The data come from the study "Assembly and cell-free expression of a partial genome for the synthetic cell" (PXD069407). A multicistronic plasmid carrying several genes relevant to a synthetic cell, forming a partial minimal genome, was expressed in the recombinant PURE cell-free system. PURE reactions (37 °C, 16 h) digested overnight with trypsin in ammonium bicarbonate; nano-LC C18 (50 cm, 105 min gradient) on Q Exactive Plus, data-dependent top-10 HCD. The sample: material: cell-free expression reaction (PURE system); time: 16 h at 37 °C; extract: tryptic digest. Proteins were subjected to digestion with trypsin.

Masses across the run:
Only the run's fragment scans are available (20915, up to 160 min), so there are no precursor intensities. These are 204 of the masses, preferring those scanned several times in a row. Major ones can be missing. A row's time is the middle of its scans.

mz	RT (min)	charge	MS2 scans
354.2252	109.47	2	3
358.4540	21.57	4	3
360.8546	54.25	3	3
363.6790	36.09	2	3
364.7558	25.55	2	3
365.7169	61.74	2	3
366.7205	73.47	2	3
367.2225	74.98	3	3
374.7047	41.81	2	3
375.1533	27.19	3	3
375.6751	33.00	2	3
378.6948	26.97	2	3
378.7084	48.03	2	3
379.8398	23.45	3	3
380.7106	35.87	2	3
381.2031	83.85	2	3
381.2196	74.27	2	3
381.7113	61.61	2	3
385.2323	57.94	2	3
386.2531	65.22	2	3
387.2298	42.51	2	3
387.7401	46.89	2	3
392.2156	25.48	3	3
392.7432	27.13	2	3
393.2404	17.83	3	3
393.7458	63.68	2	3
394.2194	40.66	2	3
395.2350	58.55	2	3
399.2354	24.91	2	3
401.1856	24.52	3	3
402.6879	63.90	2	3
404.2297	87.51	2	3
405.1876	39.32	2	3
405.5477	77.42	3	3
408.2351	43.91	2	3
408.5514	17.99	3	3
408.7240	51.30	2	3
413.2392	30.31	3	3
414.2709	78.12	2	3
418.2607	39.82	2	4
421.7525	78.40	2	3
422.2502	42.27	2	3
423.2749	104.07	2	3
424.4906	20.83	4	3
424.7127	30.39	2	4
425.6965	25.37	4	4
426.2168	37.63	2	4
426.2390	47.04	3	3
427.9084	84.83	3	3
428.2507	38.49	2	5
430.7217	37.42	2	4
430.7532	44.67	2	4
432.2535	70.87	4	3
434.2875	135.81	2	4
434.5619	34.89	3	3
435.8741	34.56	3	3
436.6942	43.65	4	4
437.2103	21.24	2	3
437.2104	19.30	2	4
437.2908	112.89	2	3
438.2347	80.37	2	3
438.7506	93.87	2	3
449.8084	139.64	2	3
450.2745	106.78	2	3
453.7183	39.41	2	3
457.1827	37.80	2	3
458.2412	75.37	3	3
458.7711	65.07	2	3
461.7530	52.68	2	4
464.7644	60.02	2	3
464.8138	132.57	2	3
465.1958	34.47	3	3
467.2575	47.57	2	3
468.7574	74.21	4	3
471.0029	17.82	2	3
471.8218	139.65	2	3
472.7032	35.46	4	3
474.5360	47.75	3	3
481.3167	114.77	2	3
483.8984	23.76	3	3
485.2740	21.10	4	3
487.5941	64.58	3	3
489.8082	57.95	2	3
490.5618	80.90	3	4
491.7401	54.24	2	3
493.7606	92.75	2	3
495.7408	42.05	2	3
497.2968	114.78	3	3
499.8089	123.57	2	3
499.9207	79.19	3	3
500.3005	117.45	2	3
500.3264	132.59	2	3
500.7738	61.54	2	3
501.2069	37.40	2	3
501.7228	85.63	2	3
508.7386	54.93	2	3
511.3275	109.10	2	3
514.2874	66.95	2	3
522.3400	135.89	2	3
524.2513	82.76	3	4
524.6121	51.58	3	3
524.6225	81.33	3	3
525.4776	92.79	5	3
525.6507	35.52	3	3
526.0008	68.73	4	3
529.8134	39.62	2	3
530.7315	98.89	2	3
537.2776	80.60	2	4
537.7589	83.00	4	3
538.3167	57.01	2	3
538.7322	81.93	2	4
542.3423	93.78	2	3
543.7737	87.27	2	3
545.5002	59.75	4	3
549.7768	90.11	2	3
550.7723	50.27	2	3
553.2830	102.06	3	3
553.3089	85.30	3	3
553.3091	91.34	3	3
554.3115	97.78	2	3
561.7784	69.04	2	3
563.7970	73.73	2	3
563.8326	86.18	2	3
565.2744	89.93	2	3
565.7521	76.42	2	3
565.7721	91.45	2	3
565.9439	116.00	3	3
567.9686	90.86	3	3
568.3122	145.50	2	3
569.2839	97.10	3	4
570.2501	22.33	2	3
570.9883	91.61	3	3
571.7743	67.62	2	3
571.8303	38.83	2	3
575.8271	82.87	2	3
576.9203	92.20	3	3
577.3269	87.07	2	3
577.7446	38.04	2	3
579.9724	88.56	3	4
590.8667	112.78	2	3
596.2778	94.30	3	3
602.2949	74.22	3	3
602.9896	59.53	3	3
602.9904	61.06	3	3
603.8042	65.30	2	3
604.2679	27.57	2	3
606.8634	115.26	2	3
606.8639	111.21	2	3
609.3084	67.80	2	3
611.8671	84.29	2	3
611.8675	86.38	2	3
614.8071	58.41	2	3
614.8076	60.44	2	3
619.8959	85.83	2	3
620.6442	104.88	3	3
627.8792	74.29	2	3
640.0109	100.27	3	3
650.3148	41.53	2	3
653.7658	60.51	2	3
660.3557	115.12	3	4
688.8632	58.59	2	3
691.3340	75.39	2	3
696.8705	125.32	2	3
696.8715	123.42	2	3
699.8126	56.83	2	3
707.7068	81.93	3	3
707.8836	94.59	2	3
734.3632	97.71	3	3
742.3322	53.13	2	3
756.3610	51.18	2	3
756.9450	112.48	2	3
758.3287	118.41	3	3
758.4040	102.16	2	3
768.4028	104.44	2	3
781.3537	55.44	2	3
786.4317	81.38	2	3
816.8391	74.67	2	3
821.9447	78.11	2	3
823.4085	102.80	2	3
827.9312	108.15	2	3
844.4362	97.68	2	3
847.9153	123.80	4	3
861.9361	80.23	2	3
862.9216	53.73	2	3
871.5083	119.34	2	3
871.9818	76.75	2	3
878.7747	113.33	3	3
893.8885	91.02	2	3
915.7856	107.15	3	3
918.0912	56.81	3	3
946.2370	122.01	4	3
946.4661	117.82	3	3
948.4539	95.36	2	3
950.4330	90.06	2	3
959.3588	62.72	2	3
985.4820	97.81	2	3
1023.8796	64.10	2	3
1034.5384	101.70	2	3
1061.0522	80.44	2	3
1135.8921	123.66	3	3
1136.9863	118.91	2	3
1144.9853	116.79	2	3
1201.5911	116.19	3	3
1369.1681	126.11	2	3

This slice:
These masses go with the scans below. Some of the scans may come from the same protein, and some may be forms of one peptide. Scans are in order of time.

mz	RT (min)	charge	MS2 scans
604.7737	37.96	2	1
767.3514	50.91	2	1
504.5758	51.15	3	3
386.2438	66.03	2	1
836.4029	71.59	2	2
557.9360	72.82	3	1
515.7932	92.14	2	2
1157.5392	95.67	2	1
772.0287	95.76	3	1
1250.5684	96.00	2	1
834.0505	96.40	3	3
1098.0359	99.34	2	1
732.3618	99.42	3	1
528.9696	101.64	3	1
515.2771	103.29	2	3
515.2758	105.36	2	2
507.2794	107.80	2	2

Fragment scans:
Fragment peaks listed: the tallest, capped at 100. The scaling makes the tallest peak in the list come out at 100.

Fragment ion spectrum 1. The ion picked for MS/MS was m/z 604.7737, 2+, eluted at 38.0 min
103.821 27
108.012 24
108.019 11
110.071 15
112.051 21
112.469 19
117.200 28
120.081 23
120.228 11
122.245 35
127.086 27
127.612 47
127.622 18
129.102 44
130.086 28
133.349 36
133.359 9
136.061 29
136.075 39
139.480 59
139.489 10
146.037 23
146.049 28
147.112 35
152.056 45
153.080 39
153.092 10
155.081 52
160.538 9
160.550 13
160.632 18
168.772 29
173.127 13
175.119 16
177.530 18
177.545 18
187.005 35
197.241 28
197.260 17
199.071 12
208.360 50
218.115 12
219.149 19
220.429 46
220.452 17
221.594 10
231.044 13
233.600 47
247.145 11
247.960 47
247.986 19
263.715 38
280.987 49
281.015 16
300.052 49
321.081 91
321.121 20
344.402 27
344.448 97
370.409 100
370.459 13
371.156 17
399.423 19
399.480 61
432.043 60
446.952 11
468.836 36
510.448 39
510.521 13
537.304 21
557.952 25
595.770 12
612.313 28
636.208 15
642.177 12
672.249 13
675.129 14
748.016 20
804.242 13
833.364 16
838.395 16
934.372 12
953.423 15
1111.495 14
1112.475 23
What it could be:
* PGTDEGDYQVK [highly likely, 85%]
Source protein: Translation initiation factor IF-3 (infC, P0A709, Escherichia coli)
Assigned peaks:
b2	155.081
y1-H2O	129.102
imm. Y	136.075
y1	147.112
y1-NH3	130.086
a2	127.086
y4	537.304
b4	371.156
y7	838.395
y8	953.423
y10	1111.495
b7	672.249
precursor-H2O++	595.770

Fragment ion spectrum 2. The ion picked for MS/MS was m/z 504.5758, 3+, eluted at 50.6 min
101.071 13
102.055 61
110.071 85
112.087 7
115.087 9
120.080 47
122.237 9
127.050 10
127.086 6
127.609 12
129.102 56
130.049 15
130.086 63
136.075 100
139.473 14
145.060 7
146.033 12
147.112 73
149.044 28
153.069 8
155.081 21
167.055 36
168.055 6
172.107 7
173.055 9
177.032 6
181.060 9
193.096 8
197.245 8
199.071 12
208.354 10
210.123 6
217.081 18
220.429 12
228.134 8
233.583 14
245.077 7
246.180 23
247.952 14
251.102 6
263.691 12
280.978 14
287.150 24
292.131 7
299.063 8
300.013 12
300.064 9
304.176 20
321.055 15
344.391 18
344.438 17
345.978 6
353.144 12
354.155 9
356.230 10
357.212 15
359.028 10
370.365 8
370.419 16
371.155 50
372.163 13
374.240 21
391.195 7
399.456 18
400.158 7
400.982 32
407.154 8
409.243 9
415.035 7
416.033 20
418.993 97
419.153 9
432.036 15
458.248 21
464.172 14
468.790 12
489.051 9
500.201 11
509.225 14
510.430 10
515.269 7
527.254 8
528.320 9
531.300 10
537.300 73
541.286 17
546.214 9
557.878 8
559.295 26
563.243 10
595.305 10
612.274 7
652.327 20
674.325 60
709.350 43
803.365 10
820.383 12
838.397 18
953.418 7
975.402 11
Relative to scan 1, this peptide measures about 303.17 Da heavier. Shared peaks include that scan's y1, y4, y7 and y8. Moved by the same mass: that scan's b2 to 458.248 (b4 here), b4 to 674.325 (b6 here), b7 to 975.402 (b9 here).
What it could be:
* FRPGTDEGDYQVK [almost certain, 99%]
Source protein: Translation initiation factor IF-3 (infC, P0A709, Escherichia coli)
Assigned peaks:
imm. Y	136.075
y4	537.300
y1	147.112
y1-NH3	130.086
imm. E	102.055
b6	674.325
y1-H2O	129.102
int(PGTD)	371.155
imm. F	120.080
y6	709.350
b5	559.295
b2-NH3	287.150
y2	246.180
b4	458.248
y3	374.240
b2	304.176
y5	652.327
y7	838.397
b5-H2O	541.286
y3-NH3	357.212
int(GDYQ)	464.172
imm. Q	101.071
y7-H2O	820.383
b9	975.402
b7	803.365
y3-H2O	356.230
a5	531.300
int(DYQ)	407.154
imm. R-NH3	112.087
y8	953.418
int(YQV)	391.195

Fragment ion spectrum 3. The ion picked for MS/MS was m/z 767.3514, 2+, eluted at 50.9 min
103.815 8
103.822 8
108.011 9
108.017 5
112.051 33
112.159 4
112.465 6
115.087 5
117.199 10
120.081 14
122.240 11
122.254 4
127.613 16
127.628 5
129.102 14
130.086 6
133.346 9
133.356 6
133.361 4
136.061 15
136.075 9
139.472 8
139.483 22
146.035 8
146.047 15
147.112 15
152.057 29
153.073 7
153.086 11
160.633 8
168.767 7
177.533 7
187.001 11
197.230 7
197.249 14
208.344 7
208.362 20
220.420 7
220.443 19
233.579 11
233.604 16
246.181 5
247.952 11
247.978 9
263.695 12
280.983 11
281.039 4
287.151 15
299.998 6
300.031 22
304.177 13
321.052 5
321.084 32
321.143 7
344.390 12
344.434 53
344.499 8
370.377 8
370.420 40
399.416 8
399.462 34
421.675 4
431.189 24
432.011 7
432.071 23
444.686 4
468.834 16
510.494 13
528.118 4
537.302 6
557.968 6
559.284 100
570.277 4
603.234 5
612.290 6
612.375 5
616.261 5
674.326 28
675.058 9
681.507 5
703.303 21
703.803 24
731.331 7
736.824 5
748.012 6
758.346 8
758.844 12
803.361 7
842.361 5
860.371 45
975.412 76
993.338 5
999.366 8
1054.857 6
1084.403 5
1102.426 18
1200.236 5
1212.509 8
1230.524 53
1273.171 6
Compared with scan 2, this peptide measures about 21.98 Da heavier. Recurring here: scan 2's b2, b6, b7, y1, y2 and y4. Shifted by that mass: that scan's y6 to 731.331, y7 to 860.371, y8 to 975.412.
What it could be:
* FRPGTDEGDYQVK and a sodium ion in place of a proton (+21.982 Da), position not fixed by the fragments [highly likely, 90%]
Source protein: Translation initiation factor IF-3 (infC, P0A709, Escherichia coli)
Assigned peaks:
y8	975.412
y11	1230.524
y7	860.371
b6	674.326
y1	147.112
b2-NH3	287.151
y1-H2O	129.102
imm. F	120.081
b2	304.177
precursor-NH3++	758.844
imm. Y	136.075
precursor-H2O++	758.346
y11-H2O	1212.509
b7	803.361
y6	731.331
y4	537.302
y1-NH3	130.086
y2	246.181
y7-H2O	842.361

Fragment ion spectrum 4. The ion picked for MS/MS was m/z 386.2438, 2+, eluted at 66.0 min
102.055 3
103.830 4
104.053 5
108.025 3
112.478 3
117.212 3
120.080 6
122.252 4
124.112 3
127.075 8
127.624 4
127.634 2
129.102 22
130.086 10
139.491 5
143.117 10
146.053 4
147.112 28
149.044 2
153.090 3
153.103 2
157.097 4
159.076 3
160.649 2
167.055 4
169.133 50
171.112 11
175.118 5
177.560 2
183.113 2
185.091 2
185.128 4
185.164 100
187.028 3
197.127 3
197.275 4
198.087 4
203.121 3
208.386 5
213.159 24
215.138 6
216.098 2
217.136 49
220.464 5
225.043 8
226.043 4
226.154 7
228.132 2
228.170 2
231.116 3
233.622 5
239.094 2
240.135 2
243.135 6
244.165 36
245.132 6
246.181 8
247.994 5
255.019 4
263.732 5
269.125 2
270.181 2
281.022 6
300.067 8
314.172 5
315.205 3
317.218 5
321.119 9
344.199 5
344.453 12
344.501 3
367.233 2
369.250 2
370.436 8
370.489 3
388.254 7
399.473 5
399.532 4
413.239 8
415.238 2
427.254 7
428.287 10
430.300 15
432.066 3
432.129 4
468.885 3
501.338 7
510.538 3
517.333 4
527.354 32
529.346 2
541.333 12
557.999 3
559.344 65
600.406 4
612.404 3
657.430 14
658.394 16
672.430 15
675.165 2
What it could be:
* IMVLAPK [almost certain, 99%]
Source protein: Translation initiation factor IF-3 (infC, P0A709, Escherichia coli)
Assigned peaks:
a2	217.136
y2	244.165
y5	527.354
y1	147.112
y1-H2O	129.102
y6	658.394
y1-NH3	130.086
y4	428.287
y2-H2O	226.154
b2	245.132
imm. M	104.053
b3	344.199
y3	315.205
int(MVLA)	415.238

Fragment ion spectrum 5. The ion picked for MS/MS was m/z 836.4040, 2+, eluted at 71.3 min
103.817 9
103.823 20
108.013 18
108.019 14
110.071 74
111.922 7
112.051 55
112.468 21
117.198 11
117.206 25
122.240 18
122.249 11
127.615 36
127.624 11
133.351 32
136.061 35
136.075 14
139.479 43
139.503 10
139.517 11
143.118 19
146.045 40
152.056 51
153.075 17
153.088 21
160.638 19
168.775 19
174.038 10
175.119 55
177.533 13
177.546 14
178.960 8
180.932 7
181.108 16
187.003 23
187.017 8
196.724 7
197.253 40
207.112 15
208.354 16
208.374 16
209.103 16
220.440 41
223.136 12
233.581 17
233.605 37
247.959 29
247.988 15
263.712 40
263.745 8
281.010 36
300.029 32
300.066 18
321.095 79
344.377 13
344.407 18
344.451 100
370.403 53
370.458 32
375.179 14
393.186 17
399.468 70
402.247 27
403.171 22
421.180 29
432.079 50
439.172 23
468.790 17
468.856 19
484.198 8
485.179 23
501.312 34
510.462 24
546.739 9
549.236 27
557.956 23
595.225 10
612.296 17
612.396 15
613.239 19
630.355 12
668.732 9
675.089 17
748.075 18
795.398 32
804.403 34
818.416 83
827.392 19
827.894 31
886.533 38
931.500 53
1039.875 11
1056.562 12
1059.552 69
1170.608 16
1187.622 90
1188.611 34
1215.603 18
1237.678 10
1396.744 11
What it could be:
* EM(ox)AHQQIGMEVLNR [almost certain, 98%]
Source protein: Translation initiation factor IF-3 (infC, P0A709, Escherichia coli)
Assigned peaks:
y10	1187.622
y7	818.416
imm. H	110.071
y9	1059.552
y1	175.119
y8	931.500
y4	501.312
precursor-CH4SO++	804.403
precursor-NH3++	827.894
b4-CH4SO	421.180
b5-CH4SO	549.236
y3	402.247
b4	485.179
precursor-H2O++	827.392
b5	613.239
y5	630.355
b5-H2O	595.225
int(M(ox)AHQ)	484.198

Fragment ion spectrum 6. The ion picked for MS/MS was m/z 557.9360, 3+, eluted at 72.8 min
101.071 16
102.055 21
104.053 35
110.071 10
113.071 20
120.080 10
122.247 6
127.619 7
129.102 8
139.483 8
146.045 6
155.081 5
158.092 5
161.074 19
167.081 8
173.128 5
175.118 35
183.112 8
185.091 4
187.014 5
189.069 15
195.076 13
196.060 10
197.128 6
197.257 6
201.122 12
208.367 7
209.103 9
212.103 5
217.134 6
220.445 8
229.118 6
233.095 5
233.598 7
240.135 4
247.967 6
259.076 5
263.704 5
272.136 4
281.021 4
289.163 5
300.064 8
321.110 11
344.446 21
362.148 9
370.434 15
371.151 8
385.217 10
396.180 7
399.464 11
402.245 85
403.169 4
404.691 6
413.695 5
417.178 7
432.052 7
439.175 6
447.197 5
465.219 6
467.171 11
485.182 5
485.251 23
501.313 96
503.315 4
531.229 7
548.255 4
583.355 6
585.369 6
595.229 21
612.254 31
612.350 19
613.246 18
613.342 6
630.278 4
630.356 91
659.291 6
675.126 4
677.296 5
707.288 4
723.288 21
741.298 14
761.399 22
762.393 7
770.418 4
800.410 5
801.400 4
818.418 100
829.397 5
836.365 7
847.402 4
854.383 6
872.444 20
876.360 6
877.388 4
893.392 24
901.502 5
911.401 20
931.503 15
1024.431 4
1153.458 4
Same neutral mass as scan 5, in a different charge state. Shared peaks include that scan's b4, b5, y1, y3, y4, y5, y7 and y8.
What it could be:
* EM(ox)AHQQIGMEVLNR [almost certain, 99%]
Source protein: Translation initiation factor IF-3 (infC, P0A709, Escherichia coli)
Assigned peaks:
y7	818.418
y4	501.313
y5	630.356
y3	402.245
y1	175.118
imm. M	104.053
b8-H2O	893.392
y6	761.399
b6-H2O	723.288
a1	102.055
b5-H2O	595.229
b8	911.401
int(GM-CO)	161.074
y5-H2O	612.350
b5	613.246
imm. Q	101.071
y8	931.503
int(GM)	189.069
b6	741.298
int(EV-CO)	201.122
b4-H2O	467.171
y3-NH3	385.217
imm. H	110.071
int(AH)	209.103
b6-H2O++	362.148
b6++	371.151
b7-H2O	836.365
int(GMEV)	417.178
int(AHQQ)	465.219
b7	854.383
int(EV)	229.118
b4	485.182
y1-NH3	158.092
y2	289.163
b8-H2O++	447.197
b2-H2O	259.076
y7-H2O	800.410
b6-CH4SO	677.296
y7-NH3	801.400
b8-CH4SO	847.402
b9-H2O	1024.431
y2-NH3	272.136

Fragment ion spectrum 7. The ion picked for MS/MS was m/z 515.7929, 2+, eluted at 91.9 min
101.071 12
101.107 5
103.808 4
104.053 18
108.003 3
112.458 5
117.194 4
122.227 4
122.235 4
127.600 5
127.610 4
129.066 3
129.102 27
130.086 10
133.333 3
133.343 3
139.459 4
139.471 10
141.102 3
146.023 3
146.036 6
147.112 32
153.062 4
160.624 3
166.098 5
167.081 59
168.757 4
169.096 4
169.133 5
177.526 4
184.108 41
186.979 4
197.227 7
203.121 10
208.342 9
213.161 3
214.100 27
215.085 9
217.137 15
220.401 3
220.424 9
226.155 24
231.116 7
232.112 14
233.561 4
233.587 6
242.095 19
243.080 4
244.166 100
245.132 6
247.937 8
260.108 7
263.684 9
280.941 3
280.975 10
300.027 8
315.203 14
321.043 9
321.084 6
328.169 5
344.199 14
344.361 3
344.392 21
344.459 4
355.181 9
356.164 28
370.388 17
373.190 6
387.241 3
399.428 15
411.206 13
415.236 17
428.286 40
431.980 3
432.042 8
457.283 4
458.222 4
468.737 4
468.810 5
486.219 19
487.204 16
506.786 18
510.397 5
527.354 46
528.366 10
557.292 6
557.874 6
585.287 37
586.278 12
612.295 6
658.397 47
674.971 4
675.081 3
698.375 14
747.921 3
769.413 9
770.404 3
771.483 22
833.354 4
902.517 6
Against scan 4, the neutral mass is about 259.10 Da heavier. Recurring here: that scan's y1, y2, y3, y4, y5 and y6.
What it could be:
* QMIMVLAPK [almost certain, 99%]
Source protein: Translation initiation factor IF-3 (infC, P0A709, Escherichia coli)
Assigned peaks:
y2	244.166
y6	658.397
y5	527.354
y4	428.286
b5-H2O	585.287
y1	147.112
b3-NH3	356.164
y1-H2O	129.102
y2-H2O	226.155
y7	771.483
b4-H2O	486.219
b2-H2O	242.095
precursor-H2O++	506.786
imm. M	104.053
int(MVLA)	415.236
b4-NH3	487.204
int(MI-CO)	217.137
b6-H2O	698.375
y3	315.203
a2	232.112
int(IMV)	344.199
a1	101.071
b5-NH3	586.278
y1-NH3	130.086
int(MV-CO)	203.121
b7-H2O	769.413
b3-H2O	355.181
b2	260.108
int(MV)	231.116
b3	373.190
y8	902.517
int(MI)	245.132
imm. K	101.107
b2-NH3	243.080
int(AP)	169.096
int(IMVL)	457.283
int(VL)	213.161
int(AP-CO)	141.102
b7-NH3	770.404

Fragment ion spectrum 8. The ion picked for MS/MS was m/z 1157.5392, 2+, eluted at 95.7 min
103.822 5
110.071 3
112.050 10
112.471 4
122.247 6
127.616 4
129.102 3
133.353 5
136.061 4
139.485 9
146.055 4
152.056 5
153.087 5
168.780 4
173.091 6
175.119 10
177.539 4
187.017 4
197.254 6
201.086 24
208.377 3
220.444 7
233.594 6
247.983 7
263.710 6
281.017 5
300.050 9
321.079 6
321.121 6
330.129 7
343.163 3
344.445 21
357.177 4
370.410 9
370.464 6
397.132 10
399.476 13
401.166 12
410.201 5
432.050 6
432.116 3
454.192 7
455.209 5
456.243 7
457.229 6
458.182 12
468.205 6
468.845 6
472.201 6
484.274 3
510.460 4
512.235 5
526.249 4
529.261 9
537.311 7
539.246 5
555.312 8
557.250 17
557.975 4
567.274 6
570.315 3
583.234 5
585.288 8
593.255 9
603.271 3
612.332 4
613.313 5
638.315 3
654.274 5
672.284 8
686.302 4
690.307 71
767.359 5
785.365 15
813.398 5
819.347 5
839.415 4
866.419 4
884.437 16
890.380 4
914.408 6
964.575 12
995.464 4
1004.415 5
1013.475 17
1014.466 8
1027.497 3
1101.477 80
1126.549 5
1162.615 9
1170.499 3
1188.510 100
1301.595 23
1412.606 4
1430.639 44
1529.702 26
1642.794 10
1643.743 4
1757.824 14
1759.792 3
What it could be:
* AEEAGVDLVEISPNAEPPVC(cys)R [highly likely, 90%]
Source protein: Translation initiation factor IF-3 (infC, P0A709, Escherichia coli)
Assigned peaks:
y10	1188.510
y9	1101.477
y5	690.307
y12	1430.639
y13	1529.702
b2	201.086
y11	1301.595
b6	557.250
b10	1013.475
b9	884.437
b8	785.365
y15	1757.824
b5	458.182
b4	401.166
y2	397.132
y14	1642.794
y1	175.119
a6	529.261
y4	593.255
b7	672.284
b3	330.129
a2	173.091
int(DLVE)	457.229
y6	819.347
b7-H2O	654.274
y14-NH3++	813.398
b6-H2O	539.246
b11	1126.549
y8	1004.415
b8-H2O	767.359
b9-H2O	866.419
y7	890.380
int(EAGV)	357.177
b10-H2O	995.464
y12-H2O	1412.606
int(AGVD)	343.163
y10-H2O	1170.499

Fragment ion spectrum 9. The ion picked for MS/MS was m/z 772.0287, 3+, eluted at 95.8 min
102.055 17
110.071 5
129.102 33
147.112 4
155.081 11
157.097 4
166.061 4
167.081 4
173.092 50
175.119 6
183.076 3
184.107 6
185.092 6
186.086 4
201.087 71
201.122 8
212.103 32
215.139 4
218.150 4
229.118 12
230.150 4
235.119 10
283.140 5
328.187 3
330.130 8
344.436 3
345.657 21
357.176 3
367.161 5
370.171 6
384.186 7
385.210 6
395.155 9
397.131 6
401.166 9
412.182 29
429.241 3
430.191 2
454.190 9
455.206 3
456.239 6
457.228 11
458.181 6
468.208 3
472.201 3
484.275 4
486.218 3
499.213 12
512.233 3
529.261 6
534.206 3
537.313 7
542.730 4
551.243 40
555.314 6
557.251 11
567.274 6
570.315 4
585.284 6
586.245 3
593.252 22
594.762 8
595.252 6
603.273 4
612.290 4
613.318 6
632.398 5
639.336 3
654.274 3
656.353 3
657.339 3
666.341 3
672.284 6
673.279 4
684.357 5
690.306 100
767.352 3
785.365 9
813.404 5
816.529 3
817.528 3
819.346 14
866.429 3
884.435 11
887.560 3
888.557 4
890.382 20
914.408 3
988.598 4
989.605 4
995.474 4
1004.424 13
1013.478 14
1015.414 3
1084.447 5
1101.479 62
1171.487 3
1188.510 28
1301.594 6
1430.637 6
The same neutral mass as scan 8, in a different charge state and at about the same time. The peaks in common include scan 8's y5, y6, y7, y8, y9, y10, y11 and y12.
What it could be:
* AEEAGVDLVEISPNAEPPVC(cys)R [highly likely, 90%]
Source protein: Translation initiation factor IF-3 (infC, P0A709, Escherichia coli)
Assigned peaks:
y5	690.306
b2	201.087
y9	1101.479
a2	173.092
y9++	551.243
int(GV-CO)	129.102
int(PN)	212.103
int(PNAE)	412.182
y10	1188.510
y4	593.252
y5++	345.657
y7	890.382
imm. E	102.055
y6	819.346
b10	1013.478
y8	1004.424
int(DL)	229.118
b6	557.251
int(DLVE)	457.228
b9	884.435
b8	785.365
b4	401.166
b3	330.130
y10++	594.762
int(IS)	201.122
y1	175.119
y12	1430.637
b7	672.284
b5	458.181
y11	1301.594
int(SPNA)	370.171
a6	529.261
y2	397.131
int(GVDL)	385.210
int(PN-CO)	184.107
int(SP)	185.092
y9-NH3	1084.447
int(PNA)	283.140
b10-H2O	995.474
y5-NH3	673.279
int(GV)	157.097
int(NA)	186.086
y9-NH3++	542.730
int(SP-H2O)	167.081
y10-NH3	1171.487
int(VDL)	328.187
b9-H2O	866.429
int(EAGV)	357.176
b7-H2O	654.274
y10-NH3++	586.245
b2-H2O	183.076
b8-H2O	767.352
a5	430.191

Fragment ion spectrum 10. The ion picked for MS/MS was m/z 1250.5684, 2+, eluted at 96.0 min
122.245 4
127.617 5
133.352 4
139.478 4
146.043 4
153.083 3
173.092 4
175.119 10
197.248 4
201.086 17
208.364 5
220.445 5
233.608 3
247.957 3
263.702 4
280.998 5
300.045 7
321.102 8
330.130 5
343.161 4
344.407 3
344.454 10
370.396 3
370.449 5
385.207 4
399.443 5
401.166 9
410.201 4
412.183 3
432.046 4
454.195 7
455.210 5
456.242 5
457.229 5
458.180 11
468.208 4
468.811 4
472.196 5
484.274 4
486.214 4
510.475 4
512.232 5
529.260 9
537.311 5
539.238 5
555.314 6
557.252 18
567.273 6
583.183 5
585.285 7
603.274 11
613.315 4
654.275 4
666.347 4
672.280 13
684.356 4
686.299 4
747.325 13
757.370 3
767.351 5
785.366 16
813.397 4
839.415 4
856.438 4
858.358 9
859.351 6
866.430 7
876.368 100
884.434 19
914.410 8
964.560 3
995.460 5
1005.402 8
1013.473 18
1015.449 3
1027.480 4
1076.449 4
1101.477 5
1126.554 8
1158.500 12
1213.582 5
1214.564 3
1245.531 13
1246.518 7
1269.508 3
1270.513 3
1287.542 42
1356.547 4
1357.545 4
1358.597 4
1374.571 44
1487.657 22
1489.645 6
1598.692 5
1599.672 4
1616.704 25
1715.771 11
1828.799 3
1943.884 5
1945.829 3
Compared with scan 9, the neutral mass is about 186.06 Da heavier. Shared peaks include scan 9's b4, b5, b6, b7, b8, b9, b10 and y1. Shifted by that mass: that scan's y5 to 876.368, y6 to 1005.402, y7 to 1076.449, y9 to 1287.542, y10 to 1374.571.
What it could be:
* AEEAGVDLVEISPNAEPPVC(gsh)R [highly likely, 85%]
Source protein: Translation initiation factor IF-3 (infC, P0A709, Escherichia coli)
Assigned peaks:
y5	876.368
y10	1374.571
y9	1287.542
y12	1616.704
y11	1487.657
b9	884.434
b10	1013.473
b6	557.252
b2	201.086
b8	785.366
b7	672.280
b5	458.180
y13	1715.771
y1	175.119
b4	401.166
a6	529.260
y6	1005.402
b11	1126.554
b9-H2O	866.430
y5-NH3	859.351
b10-H2O	995.460
b3	330.130
y15	1943.884
y12-H2O	1598.692
int(DLVE)	457.229
b12	1213.582
b8-H2O	767.351
b6-H2O	539.238
int(AGVD)	343.161
y7	1076.449
int(GVDL)	385.207
b7-H2O	654.275
y10-NH3	1357.545
a9	856.438
a2	173.092
y12-NH3	1599.672
y10-H2O	1356.547
y9-NH3	1270.513
int(PNAE)	412.183
a8	757.370

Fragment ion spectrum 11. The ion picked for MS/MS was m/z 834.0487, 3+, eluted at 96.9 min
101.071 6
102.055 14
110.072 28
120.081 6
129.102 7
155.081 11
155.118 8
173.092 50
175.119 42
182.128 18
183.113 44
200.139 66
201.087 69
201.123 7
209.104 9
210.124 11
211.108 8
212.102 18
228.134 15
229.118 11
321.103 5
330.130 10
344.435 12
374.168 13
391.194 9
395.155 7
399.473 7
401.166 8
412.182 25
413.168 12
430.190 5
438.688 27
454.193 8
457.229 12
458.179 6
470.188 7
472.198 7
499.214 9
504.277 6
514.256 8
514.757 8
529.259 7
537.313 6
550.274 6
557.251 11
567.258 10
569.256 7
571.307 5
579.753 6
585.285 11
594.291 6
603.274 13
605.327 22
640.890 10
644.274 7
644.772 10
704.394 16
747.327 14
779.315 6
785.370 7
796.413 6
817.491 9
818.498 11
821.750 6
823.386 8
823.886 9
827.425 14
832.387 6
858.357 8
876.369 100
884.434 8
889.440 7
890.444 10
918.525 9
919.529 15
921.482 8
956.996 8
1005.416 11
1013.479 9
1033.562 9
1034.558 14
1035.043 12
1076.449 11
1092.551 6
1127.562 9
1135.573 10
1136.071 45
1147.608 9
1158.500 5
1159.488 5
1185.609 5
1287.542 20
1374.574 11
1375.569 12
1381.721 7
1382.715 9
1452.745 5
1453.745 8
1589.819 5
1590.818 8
The same neutral mass as scan 10, in a different charge state. Shared peaks include that scan's b9, b10, y1, y5, y6, y7, y9 and y10.
What it could be:
* AEEAGVDLVEISPNAEPPVC(gsh)R [highly likely, 85%]
Source protein: Translation initiation factor IF-3 (infC, P0A709, Escherichia coli)
Assigned peaks:
y5	876.369
b2	201.087
a2	173.092
y1	175.119
y5++	438.688
int(PNAE)	412.182
y9	1287.542
int(AGV)	228.134
imm. E	102.055
int(DLVE)	457.229
y10 13C	1375.569
y10	1374.574
y6	1005.416
y7	1076.449
b6	557.251
y9++ 13C	644.772
b3	330.130
b10	1013.479
b4	401.166
b9	884.434
a6	529.259
b8	785.370
y9++	644.274
y4	779.315

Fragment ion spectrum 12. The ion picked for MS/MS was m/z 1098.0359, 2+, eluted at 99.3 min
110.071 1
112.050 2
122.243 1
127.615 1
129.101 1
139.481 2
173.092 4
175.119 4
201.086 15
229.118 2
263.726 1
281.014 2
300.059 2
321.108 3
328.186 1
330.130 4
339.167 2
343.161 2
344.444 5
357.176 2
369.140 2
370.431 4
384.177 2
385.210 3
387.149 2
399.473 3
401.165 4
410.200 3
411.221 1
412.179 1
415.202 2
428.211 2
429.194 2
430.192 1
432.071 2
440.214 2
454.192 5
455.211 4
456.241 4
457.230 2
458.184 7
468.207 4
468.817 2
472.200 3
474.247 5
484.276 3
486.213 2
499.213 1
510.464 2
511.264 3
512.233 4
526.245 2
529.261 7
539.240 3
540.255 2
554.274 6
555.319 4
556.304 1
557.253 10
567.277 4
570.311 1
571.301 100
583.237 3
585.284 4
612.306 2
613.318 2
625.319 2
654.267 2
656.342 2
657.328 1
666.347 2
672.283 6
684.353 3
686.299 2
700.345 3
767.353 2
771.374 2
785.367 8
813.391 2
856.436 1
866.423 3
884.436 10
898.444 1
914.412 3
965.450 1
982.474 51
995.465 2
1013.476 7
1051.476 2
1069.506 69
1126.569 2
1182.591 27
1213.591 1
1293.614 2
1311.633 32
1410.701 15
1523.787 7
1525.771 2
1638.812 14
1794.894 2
Relative to scan 8, the neutral mass is about 119.01 Da lighter. Shared peaks include scan 8's b5, b6, b7, b8, b9, b10, b11 and y1. Shifted by that mass: that scan's y4 to 474.247, y5 to 571.301, y6 to 700.345, y7 to 771.374, y9 to 982.474.
What it could be:
* AEEAGVDLVEISPNAEPPVCR [almost certain, 99%]
Source protein: Translation initiation factor IF-3 (infC, P0A709, Escherichia coli)
Assigned peaks:
y5	571.301
y10	1069.506
y9	982.474
y12	1311.633
y11	1182.591
b2	201.086
y13	1410.701
y15	1638.812
b6	557.253
b9	884.436
b8	785.367
b5	458.184
a6	529.261
b10	1013.476
y14	1523.787
b7	672.283
y5-NH3	554.274
y4	474.247
y1	175.119
b4	401.165
a2	173.092
b3	330.130
y4-H2O	456.241
b6-H2O	539.240
b9-H2O	866.423
y6	700.345
int(GVDL)	385.210
int(AGVD)	343.161
y12-H2O	1293.614
b7-H2O	654.267
b10-H2O	995.465
int(DLVE)	457.230
int(EAGV)	357.176
b8-H2O	767.353
y7	771.374
y17	1794.894
y10-H2O++	526.245
int(DL)	229.118
b11	1126.569
int(EEAG)	387.149
a5	430.192
a9	856.436
int(PNAE)	412.179
b12	1213.591
y9-NH3	965.450
int(VDL)	328.186

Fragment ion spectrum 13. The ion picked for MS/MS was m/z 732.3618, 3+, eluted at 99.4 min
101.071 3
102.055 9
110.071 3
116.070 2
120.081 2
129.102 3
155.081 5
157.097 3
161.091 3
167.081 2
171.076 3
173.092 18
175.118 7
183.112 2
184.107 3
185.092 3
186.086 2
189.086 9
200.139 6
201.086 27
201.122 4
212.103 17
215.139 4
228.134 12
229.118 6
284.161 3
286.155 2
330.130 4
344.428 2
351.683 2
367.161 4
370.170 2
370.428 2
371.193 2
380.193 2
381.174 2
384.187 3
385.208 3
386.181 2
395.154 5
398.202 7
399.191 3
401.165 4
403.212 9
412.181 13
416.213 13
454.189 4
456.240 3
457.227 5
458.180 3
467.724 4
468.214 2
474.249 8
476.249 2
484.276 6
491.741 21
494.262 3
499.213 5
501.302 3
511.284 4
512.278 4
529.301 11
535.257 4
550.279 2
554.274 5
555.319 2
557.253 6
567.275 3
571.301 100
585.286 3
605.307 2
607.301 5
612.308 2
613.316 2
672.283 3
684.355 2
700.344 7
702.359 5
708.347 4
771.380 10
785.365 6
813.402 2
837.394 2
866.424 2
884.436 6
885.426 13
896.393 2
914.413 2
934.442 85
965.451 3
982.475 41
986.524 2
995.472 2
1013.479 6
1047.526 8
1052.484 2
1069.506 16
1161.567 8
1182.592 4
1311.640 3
The same neutral mass as scan 12, in a different charge state and at about the same time. The peaks in common include that scan's y4, y5, y6, y7, y9, y10, y11 and y12.
What it could be:
* AEEAGVDLVEISPNAEPPVCR [almost certain, 99%]
Source protein: Translation initiation factor IF-3 (infC, P0A709, Escherichia coli)
Assigned peaks:
y5	571.301
y9	982.475
b2	201.086
y9++	491.741
a2	173.092
int(PN)	212.103
y10	1069.506
y8	885.426
int(PNAE)	412.181
int(AGV)	228.134
y7	771.380
imm. E	102.055
y4	474.249
y6	700.344
y1	175.118
b10	1013.479
b8	785.365
b9	884.436
b6	557.253
y4-NH3++	229.118
y4-NH3	457.227
y5-NH3	554.274
b3	330.130
int(IS)	201.122
b4	401.165
y10++	535.257
y11	1182.592
int(PN-CO)	184.107
y9-NH3	965.451
y12	1311.640
int(GV-CO)	129.102
b7	672.283
int(GV)	157.097
int(GVDL)	385.208
int(SP)	185.092
y4-H2O	456.240
int(SPNA)	370.170
y5++	286.155
int(SP-H2O)	167.081
b10-H2O	995.472
b9-H2O	866.424
y10-NH3	1052.484
int(NA)	186.086
int(IS-H2O)	183.112
Apparently also in the isolation window: STLNLPETGFPMR (2+, m/z 731.87): b2 189.086, y3 403.212, b4 416.213, b5 529.301, y4 550.279, y5 607.301, y6 708.347, y7 837.394, y8 934.442, y9 1047.526, y10 1161.567

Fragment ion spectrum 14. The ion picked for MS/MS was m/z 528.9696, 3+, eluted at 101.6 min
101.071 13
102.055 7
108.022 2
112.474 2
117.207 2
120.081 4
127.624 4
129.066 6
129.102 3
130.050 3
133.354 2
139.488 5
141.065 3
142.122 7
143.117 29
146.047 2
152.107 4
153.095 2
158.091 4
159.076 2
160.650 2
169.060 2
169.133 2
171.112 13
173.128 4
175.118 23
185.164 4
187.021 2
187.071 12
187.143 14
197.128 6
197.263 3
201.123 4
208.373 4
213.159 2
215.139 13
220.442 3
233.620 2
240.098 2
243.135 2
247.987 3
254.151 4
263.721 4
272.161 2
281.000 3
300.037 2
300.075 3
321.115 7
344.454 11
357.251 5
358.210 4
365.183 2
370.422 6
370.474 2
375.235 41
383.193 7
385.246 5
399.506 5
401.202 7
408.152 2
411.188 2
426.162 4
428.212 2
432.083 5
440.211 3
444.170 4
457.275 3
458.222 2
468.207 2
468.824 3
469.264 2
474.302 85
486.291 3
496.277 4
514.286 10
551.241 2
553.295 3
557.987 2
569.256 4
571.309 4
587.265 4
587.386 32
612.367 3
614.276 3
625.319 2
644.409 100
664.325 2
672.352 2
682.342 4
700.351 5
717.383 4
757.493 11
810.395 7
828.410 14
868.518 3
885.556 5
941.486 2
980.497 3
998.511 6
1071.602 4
What it could be:
* LTGLEGEQLGIVSLR [almost certain, 99%]
Source protein: Translation initiation factor IF-3 (infC, P0A709, Escherichia coli)
Assigned peaks:
y6	644.409
y4	474.302
y3	375.235
y5	587.386
int(GL-CO)	143.117
y1	175.118
b8	828.410
a2	187.143
imm. Q	101.071
b2	215.139
int(GL)	171.112
int(EG)	187.071
y7	757.493
b5	514.286
imm. E	102.055
int(TGLE)	401.202
b8-H2O	810.395
b10	998.511
b2-H2O	197.128
a4	357.251
y8	885.556
b7	700.351
b4	385.246
b5-H2O	496.277
int(SL)	201.123
int(SL-CO)	173.128
b6	571.309
y10	1071.602
int(IV-CO)	185.164
y1-NH3	158.091
b7-H2O	682.342
int(EGEQ)	444.170
y3-NH3	358.210
b3-H2O	254.151
b6-H2O	553.295
b10-H2O	980.497
y4-NH3	457.275
a5	486.291
y8-NH3	868.518
int(TG-H2O)	141.065
int(TG)	159.076
int(IV)	213.159
int(EG-H2O)	169.060
b3	272.161
a7	672.352
int(GEQL)	428.212
int(LE)	243.135
b9	941.486

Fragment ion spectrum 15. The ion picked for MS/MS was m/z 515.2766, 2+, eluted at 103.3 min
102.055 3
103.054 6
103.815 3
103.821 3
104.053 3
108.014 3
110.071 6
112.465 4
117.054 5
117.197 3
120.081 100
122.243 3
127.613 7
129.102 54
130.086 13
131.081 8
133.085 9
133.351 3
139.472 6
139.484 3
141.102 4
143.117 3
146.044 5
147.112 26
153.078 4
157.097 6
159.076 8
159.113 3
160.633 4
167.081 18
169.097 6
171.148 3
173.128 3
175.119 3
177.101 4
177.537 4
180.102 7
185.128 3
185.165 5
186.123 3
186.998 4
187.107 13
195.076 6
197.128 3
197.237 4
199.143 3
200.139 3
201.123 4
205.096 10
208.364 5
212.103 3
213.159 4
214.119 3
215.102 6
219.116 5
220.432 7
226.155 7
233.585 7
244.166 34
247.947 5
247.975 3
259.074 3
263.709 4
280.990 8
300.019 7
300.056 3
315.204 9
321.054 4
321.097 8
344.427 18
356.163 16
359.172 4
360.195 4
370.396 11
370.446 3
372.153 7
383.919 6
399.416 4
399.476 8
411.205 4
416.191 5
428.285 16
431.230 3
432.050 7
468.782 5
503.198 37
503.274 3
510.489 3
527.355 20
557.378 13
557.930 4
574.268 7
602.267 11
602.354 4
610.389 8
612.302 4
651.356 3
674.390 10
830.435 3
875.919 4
Against scan 7, the neutral mass is about 1.03 Da lighter. Recurring here: scan 7's y1, y2, y3, y4 and y5.
What it could be:
* (pyro)-QMIM(ox)VLAPK [almost certain, 99%]
Source protein: Translation initiation factor IF-3 (infC, P0A709, Escherichia coli)
Assigned peaks:
y1-H2O	129.102
b4	503.198
y2	244.166
y1	147.112
y5	527.355
y4	428.285
b3	356.163
y1-NH3	130.086
b5	602.267
y6	674.390
y3	315.204
y6-CH4SO	610.389
a5	574.268
y2-H2O	226.155
int(IM(ox)V)	360.195
int(M(ox)VLA)	431.230
b6-CH4SO	651.356
imm. M	104.053

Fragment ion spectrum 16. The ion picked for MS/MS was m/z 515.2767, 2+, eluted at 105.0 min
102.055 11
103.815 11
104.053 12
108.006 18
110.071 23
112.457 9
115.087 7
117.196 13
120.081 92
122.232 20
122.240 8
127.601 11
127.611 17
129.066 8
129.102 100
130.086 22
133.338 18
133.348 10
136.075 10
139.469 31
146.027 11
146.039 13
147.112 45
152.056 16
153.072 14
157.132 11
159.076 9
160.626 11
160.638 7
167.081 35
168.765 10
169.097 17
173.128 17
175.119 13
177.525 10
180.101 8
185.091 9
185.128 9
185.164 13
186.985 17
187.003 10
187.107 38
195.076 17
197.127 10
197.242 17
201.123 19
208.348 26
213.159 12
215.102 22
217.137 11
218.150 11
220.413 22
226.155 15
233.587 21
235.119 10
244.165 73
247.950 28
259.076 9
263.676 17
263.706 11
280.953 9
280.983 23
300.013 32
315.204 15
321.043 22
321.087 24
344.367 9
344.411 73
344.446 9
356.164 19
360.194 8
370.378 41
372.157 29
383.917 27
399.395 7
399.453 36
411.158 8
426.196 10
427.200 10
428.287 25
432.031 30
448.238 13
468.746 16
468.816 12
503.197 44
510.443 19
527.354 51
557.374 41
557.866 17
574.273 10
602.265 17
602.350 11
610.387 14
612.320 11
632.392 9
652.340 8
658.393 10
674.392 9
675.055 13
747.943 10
Same precursor as scan 15, but 2 min later. A modification may sit on another residue here, which would move the fragments between the two sites. Recurring here: that scan's b4, b5, y1, y2, y3, y4 and y5.
What it could be:
* (pyro)-QM(ox)IMVLAPK [more likely than not, 80%]
* (pyro)-QMIM(ox)VLAPK [less likely, 20%]
Positional isomers that this scan does not fully resolve.
Source protein: Translation initiation factor IF-3 (infC, P0A709, Escherichia coli)
Assigned peaks under the best match:
y1-H2O	129.102
y2	244.165
y5	527.354
y1	147.112
b4	503.197
b3	372.157
y4	428.287
y1-NH3	130.086
b5	602.265
b2-CH4SO	195.076
y2-H2O	226.155
y3	315.204
imm. M	104.053
y6	658.393
a5	574.273
b2	259.076

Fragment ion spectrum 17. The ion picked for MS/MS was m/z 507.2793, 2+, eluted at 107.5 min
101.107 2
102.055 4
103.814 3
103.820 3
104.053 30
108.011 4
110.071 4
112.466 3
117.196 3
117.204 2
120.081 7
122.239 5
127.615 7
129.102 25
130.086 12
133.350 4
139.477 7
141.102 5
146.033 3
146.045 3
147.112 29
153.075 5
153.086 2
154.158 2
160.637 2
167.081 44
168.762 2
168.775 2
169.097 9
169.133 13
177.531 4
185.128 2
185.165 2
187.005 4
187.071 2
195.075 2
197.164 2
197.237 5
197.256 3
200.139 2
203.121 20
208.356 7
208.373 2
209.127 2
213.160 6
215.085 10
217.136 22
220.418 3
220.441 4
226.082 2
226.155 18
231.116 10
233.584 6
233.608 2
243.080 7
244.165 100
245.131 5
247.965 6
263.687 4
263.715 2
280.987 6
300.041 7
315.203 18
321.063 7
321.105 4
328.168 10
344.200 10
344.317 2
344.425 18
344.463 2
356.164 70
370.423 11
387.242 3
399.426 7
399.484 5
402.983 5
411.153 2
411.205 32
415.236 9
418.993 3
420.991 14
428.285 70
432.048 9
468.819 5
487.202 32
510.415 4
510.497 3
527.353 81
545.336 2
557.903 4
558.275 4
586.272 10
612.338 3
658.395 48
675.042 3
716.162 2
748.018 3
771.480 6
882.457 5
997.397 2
Compared with scan 15, this peptide measures about 15.99 Da lighter. Shared peaks include scan 15's b3, y1, y2, y3, y4 and y5. Shifted by that mass: scan 15's b4 to 487.202, b5 to 586.272, y6 to 658.395.
What it could be:
* (pyro)-QMIMVLAPK [almost certain, 99%]
Source protein: Translation initiation factor IF-3 (infC, P0A709, Escherichia coli)
Assigned peaks:
y2	244.165
y5	527.353
y4	428.285
b3	356.164
y6	658.395
b4	487.202
imm. M	104.053
y1	147.112
y1-H2O	129.102
int(MI-CO)	217.136
int(MV-CO)	203.121
y2-H2O	226.155
y3	315.203
y1-NH3	130.086
a2	215.085
int(IMV)	344.200
int(MV)	231.116
b5	586.272
a3	328.168
int(MVLA)	415.236
int(AP)	169.097
b2	243.080
int(VL)	213.160
y7	771.480
int(AP-CO)	141.102
int(MI)	245.131
a5	558.275
imm. K	101.107
int(LA)	185.128
int(VL-CO)	185.165

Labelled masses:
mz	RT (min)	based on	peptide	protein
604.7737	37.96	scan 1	PGTDEGDYQVK	infC
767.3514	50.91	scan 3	FRPGTDEGDYQVK + a sodium ion in place of a proton (+21.982 Da) (site open)	infC
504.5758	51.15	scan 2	FRPGTDEGDYQVK	infC
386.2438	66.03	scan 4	IMVLAPK	infC
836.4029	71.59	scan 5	EM(ox)AHQQIGMEVLNR	infC
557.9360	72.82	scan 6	EM(ox)AHQQIGMEVLNR	infC
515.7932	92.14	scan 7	QMIMVLAPK	infC
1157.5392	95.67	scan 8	AEEAGVDLVEISPNAEPPVC(cys)R	infC
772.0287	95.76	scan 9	AEEAGVDLVEISPNAEPPVC(cys)R	infC
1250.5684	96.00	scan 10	AEEAGVDLVEISPNAEPPVC(gsh)R	infC
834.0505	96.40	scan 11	AEEAGVDLVEISPNAEPPVC(gsh)R	infC
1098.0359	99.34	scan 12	AEEAGVDLVEISPNAEPPVCR	infC
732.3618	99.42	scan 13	AEEAGVDLVEISPNAEPPVCR	infC
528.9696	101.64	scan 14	LTGLEGEQLGIVSLR	infC
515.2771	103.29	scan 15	(pyro)-QMIM(ox)VLAPK	infC
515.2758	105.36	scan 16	(pyro)-QM(ox)IMVLAPK (site uncertain)	infC
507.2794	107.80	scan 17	(pyro)-QMIMVLAPK	infC

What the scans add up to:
- Scans 1, 2, 3, 4, 5, 6, 7, 8, 9, 10, 11, 12, 13, 14, 15, 16 and 17: 7 peptides of Translation initiation factor IF-3 (infC, P0A709, Escherichia coli). These scans cover residues 26-40, 46-66, 98-110, 134-147 and 169-177 of its 180 residues.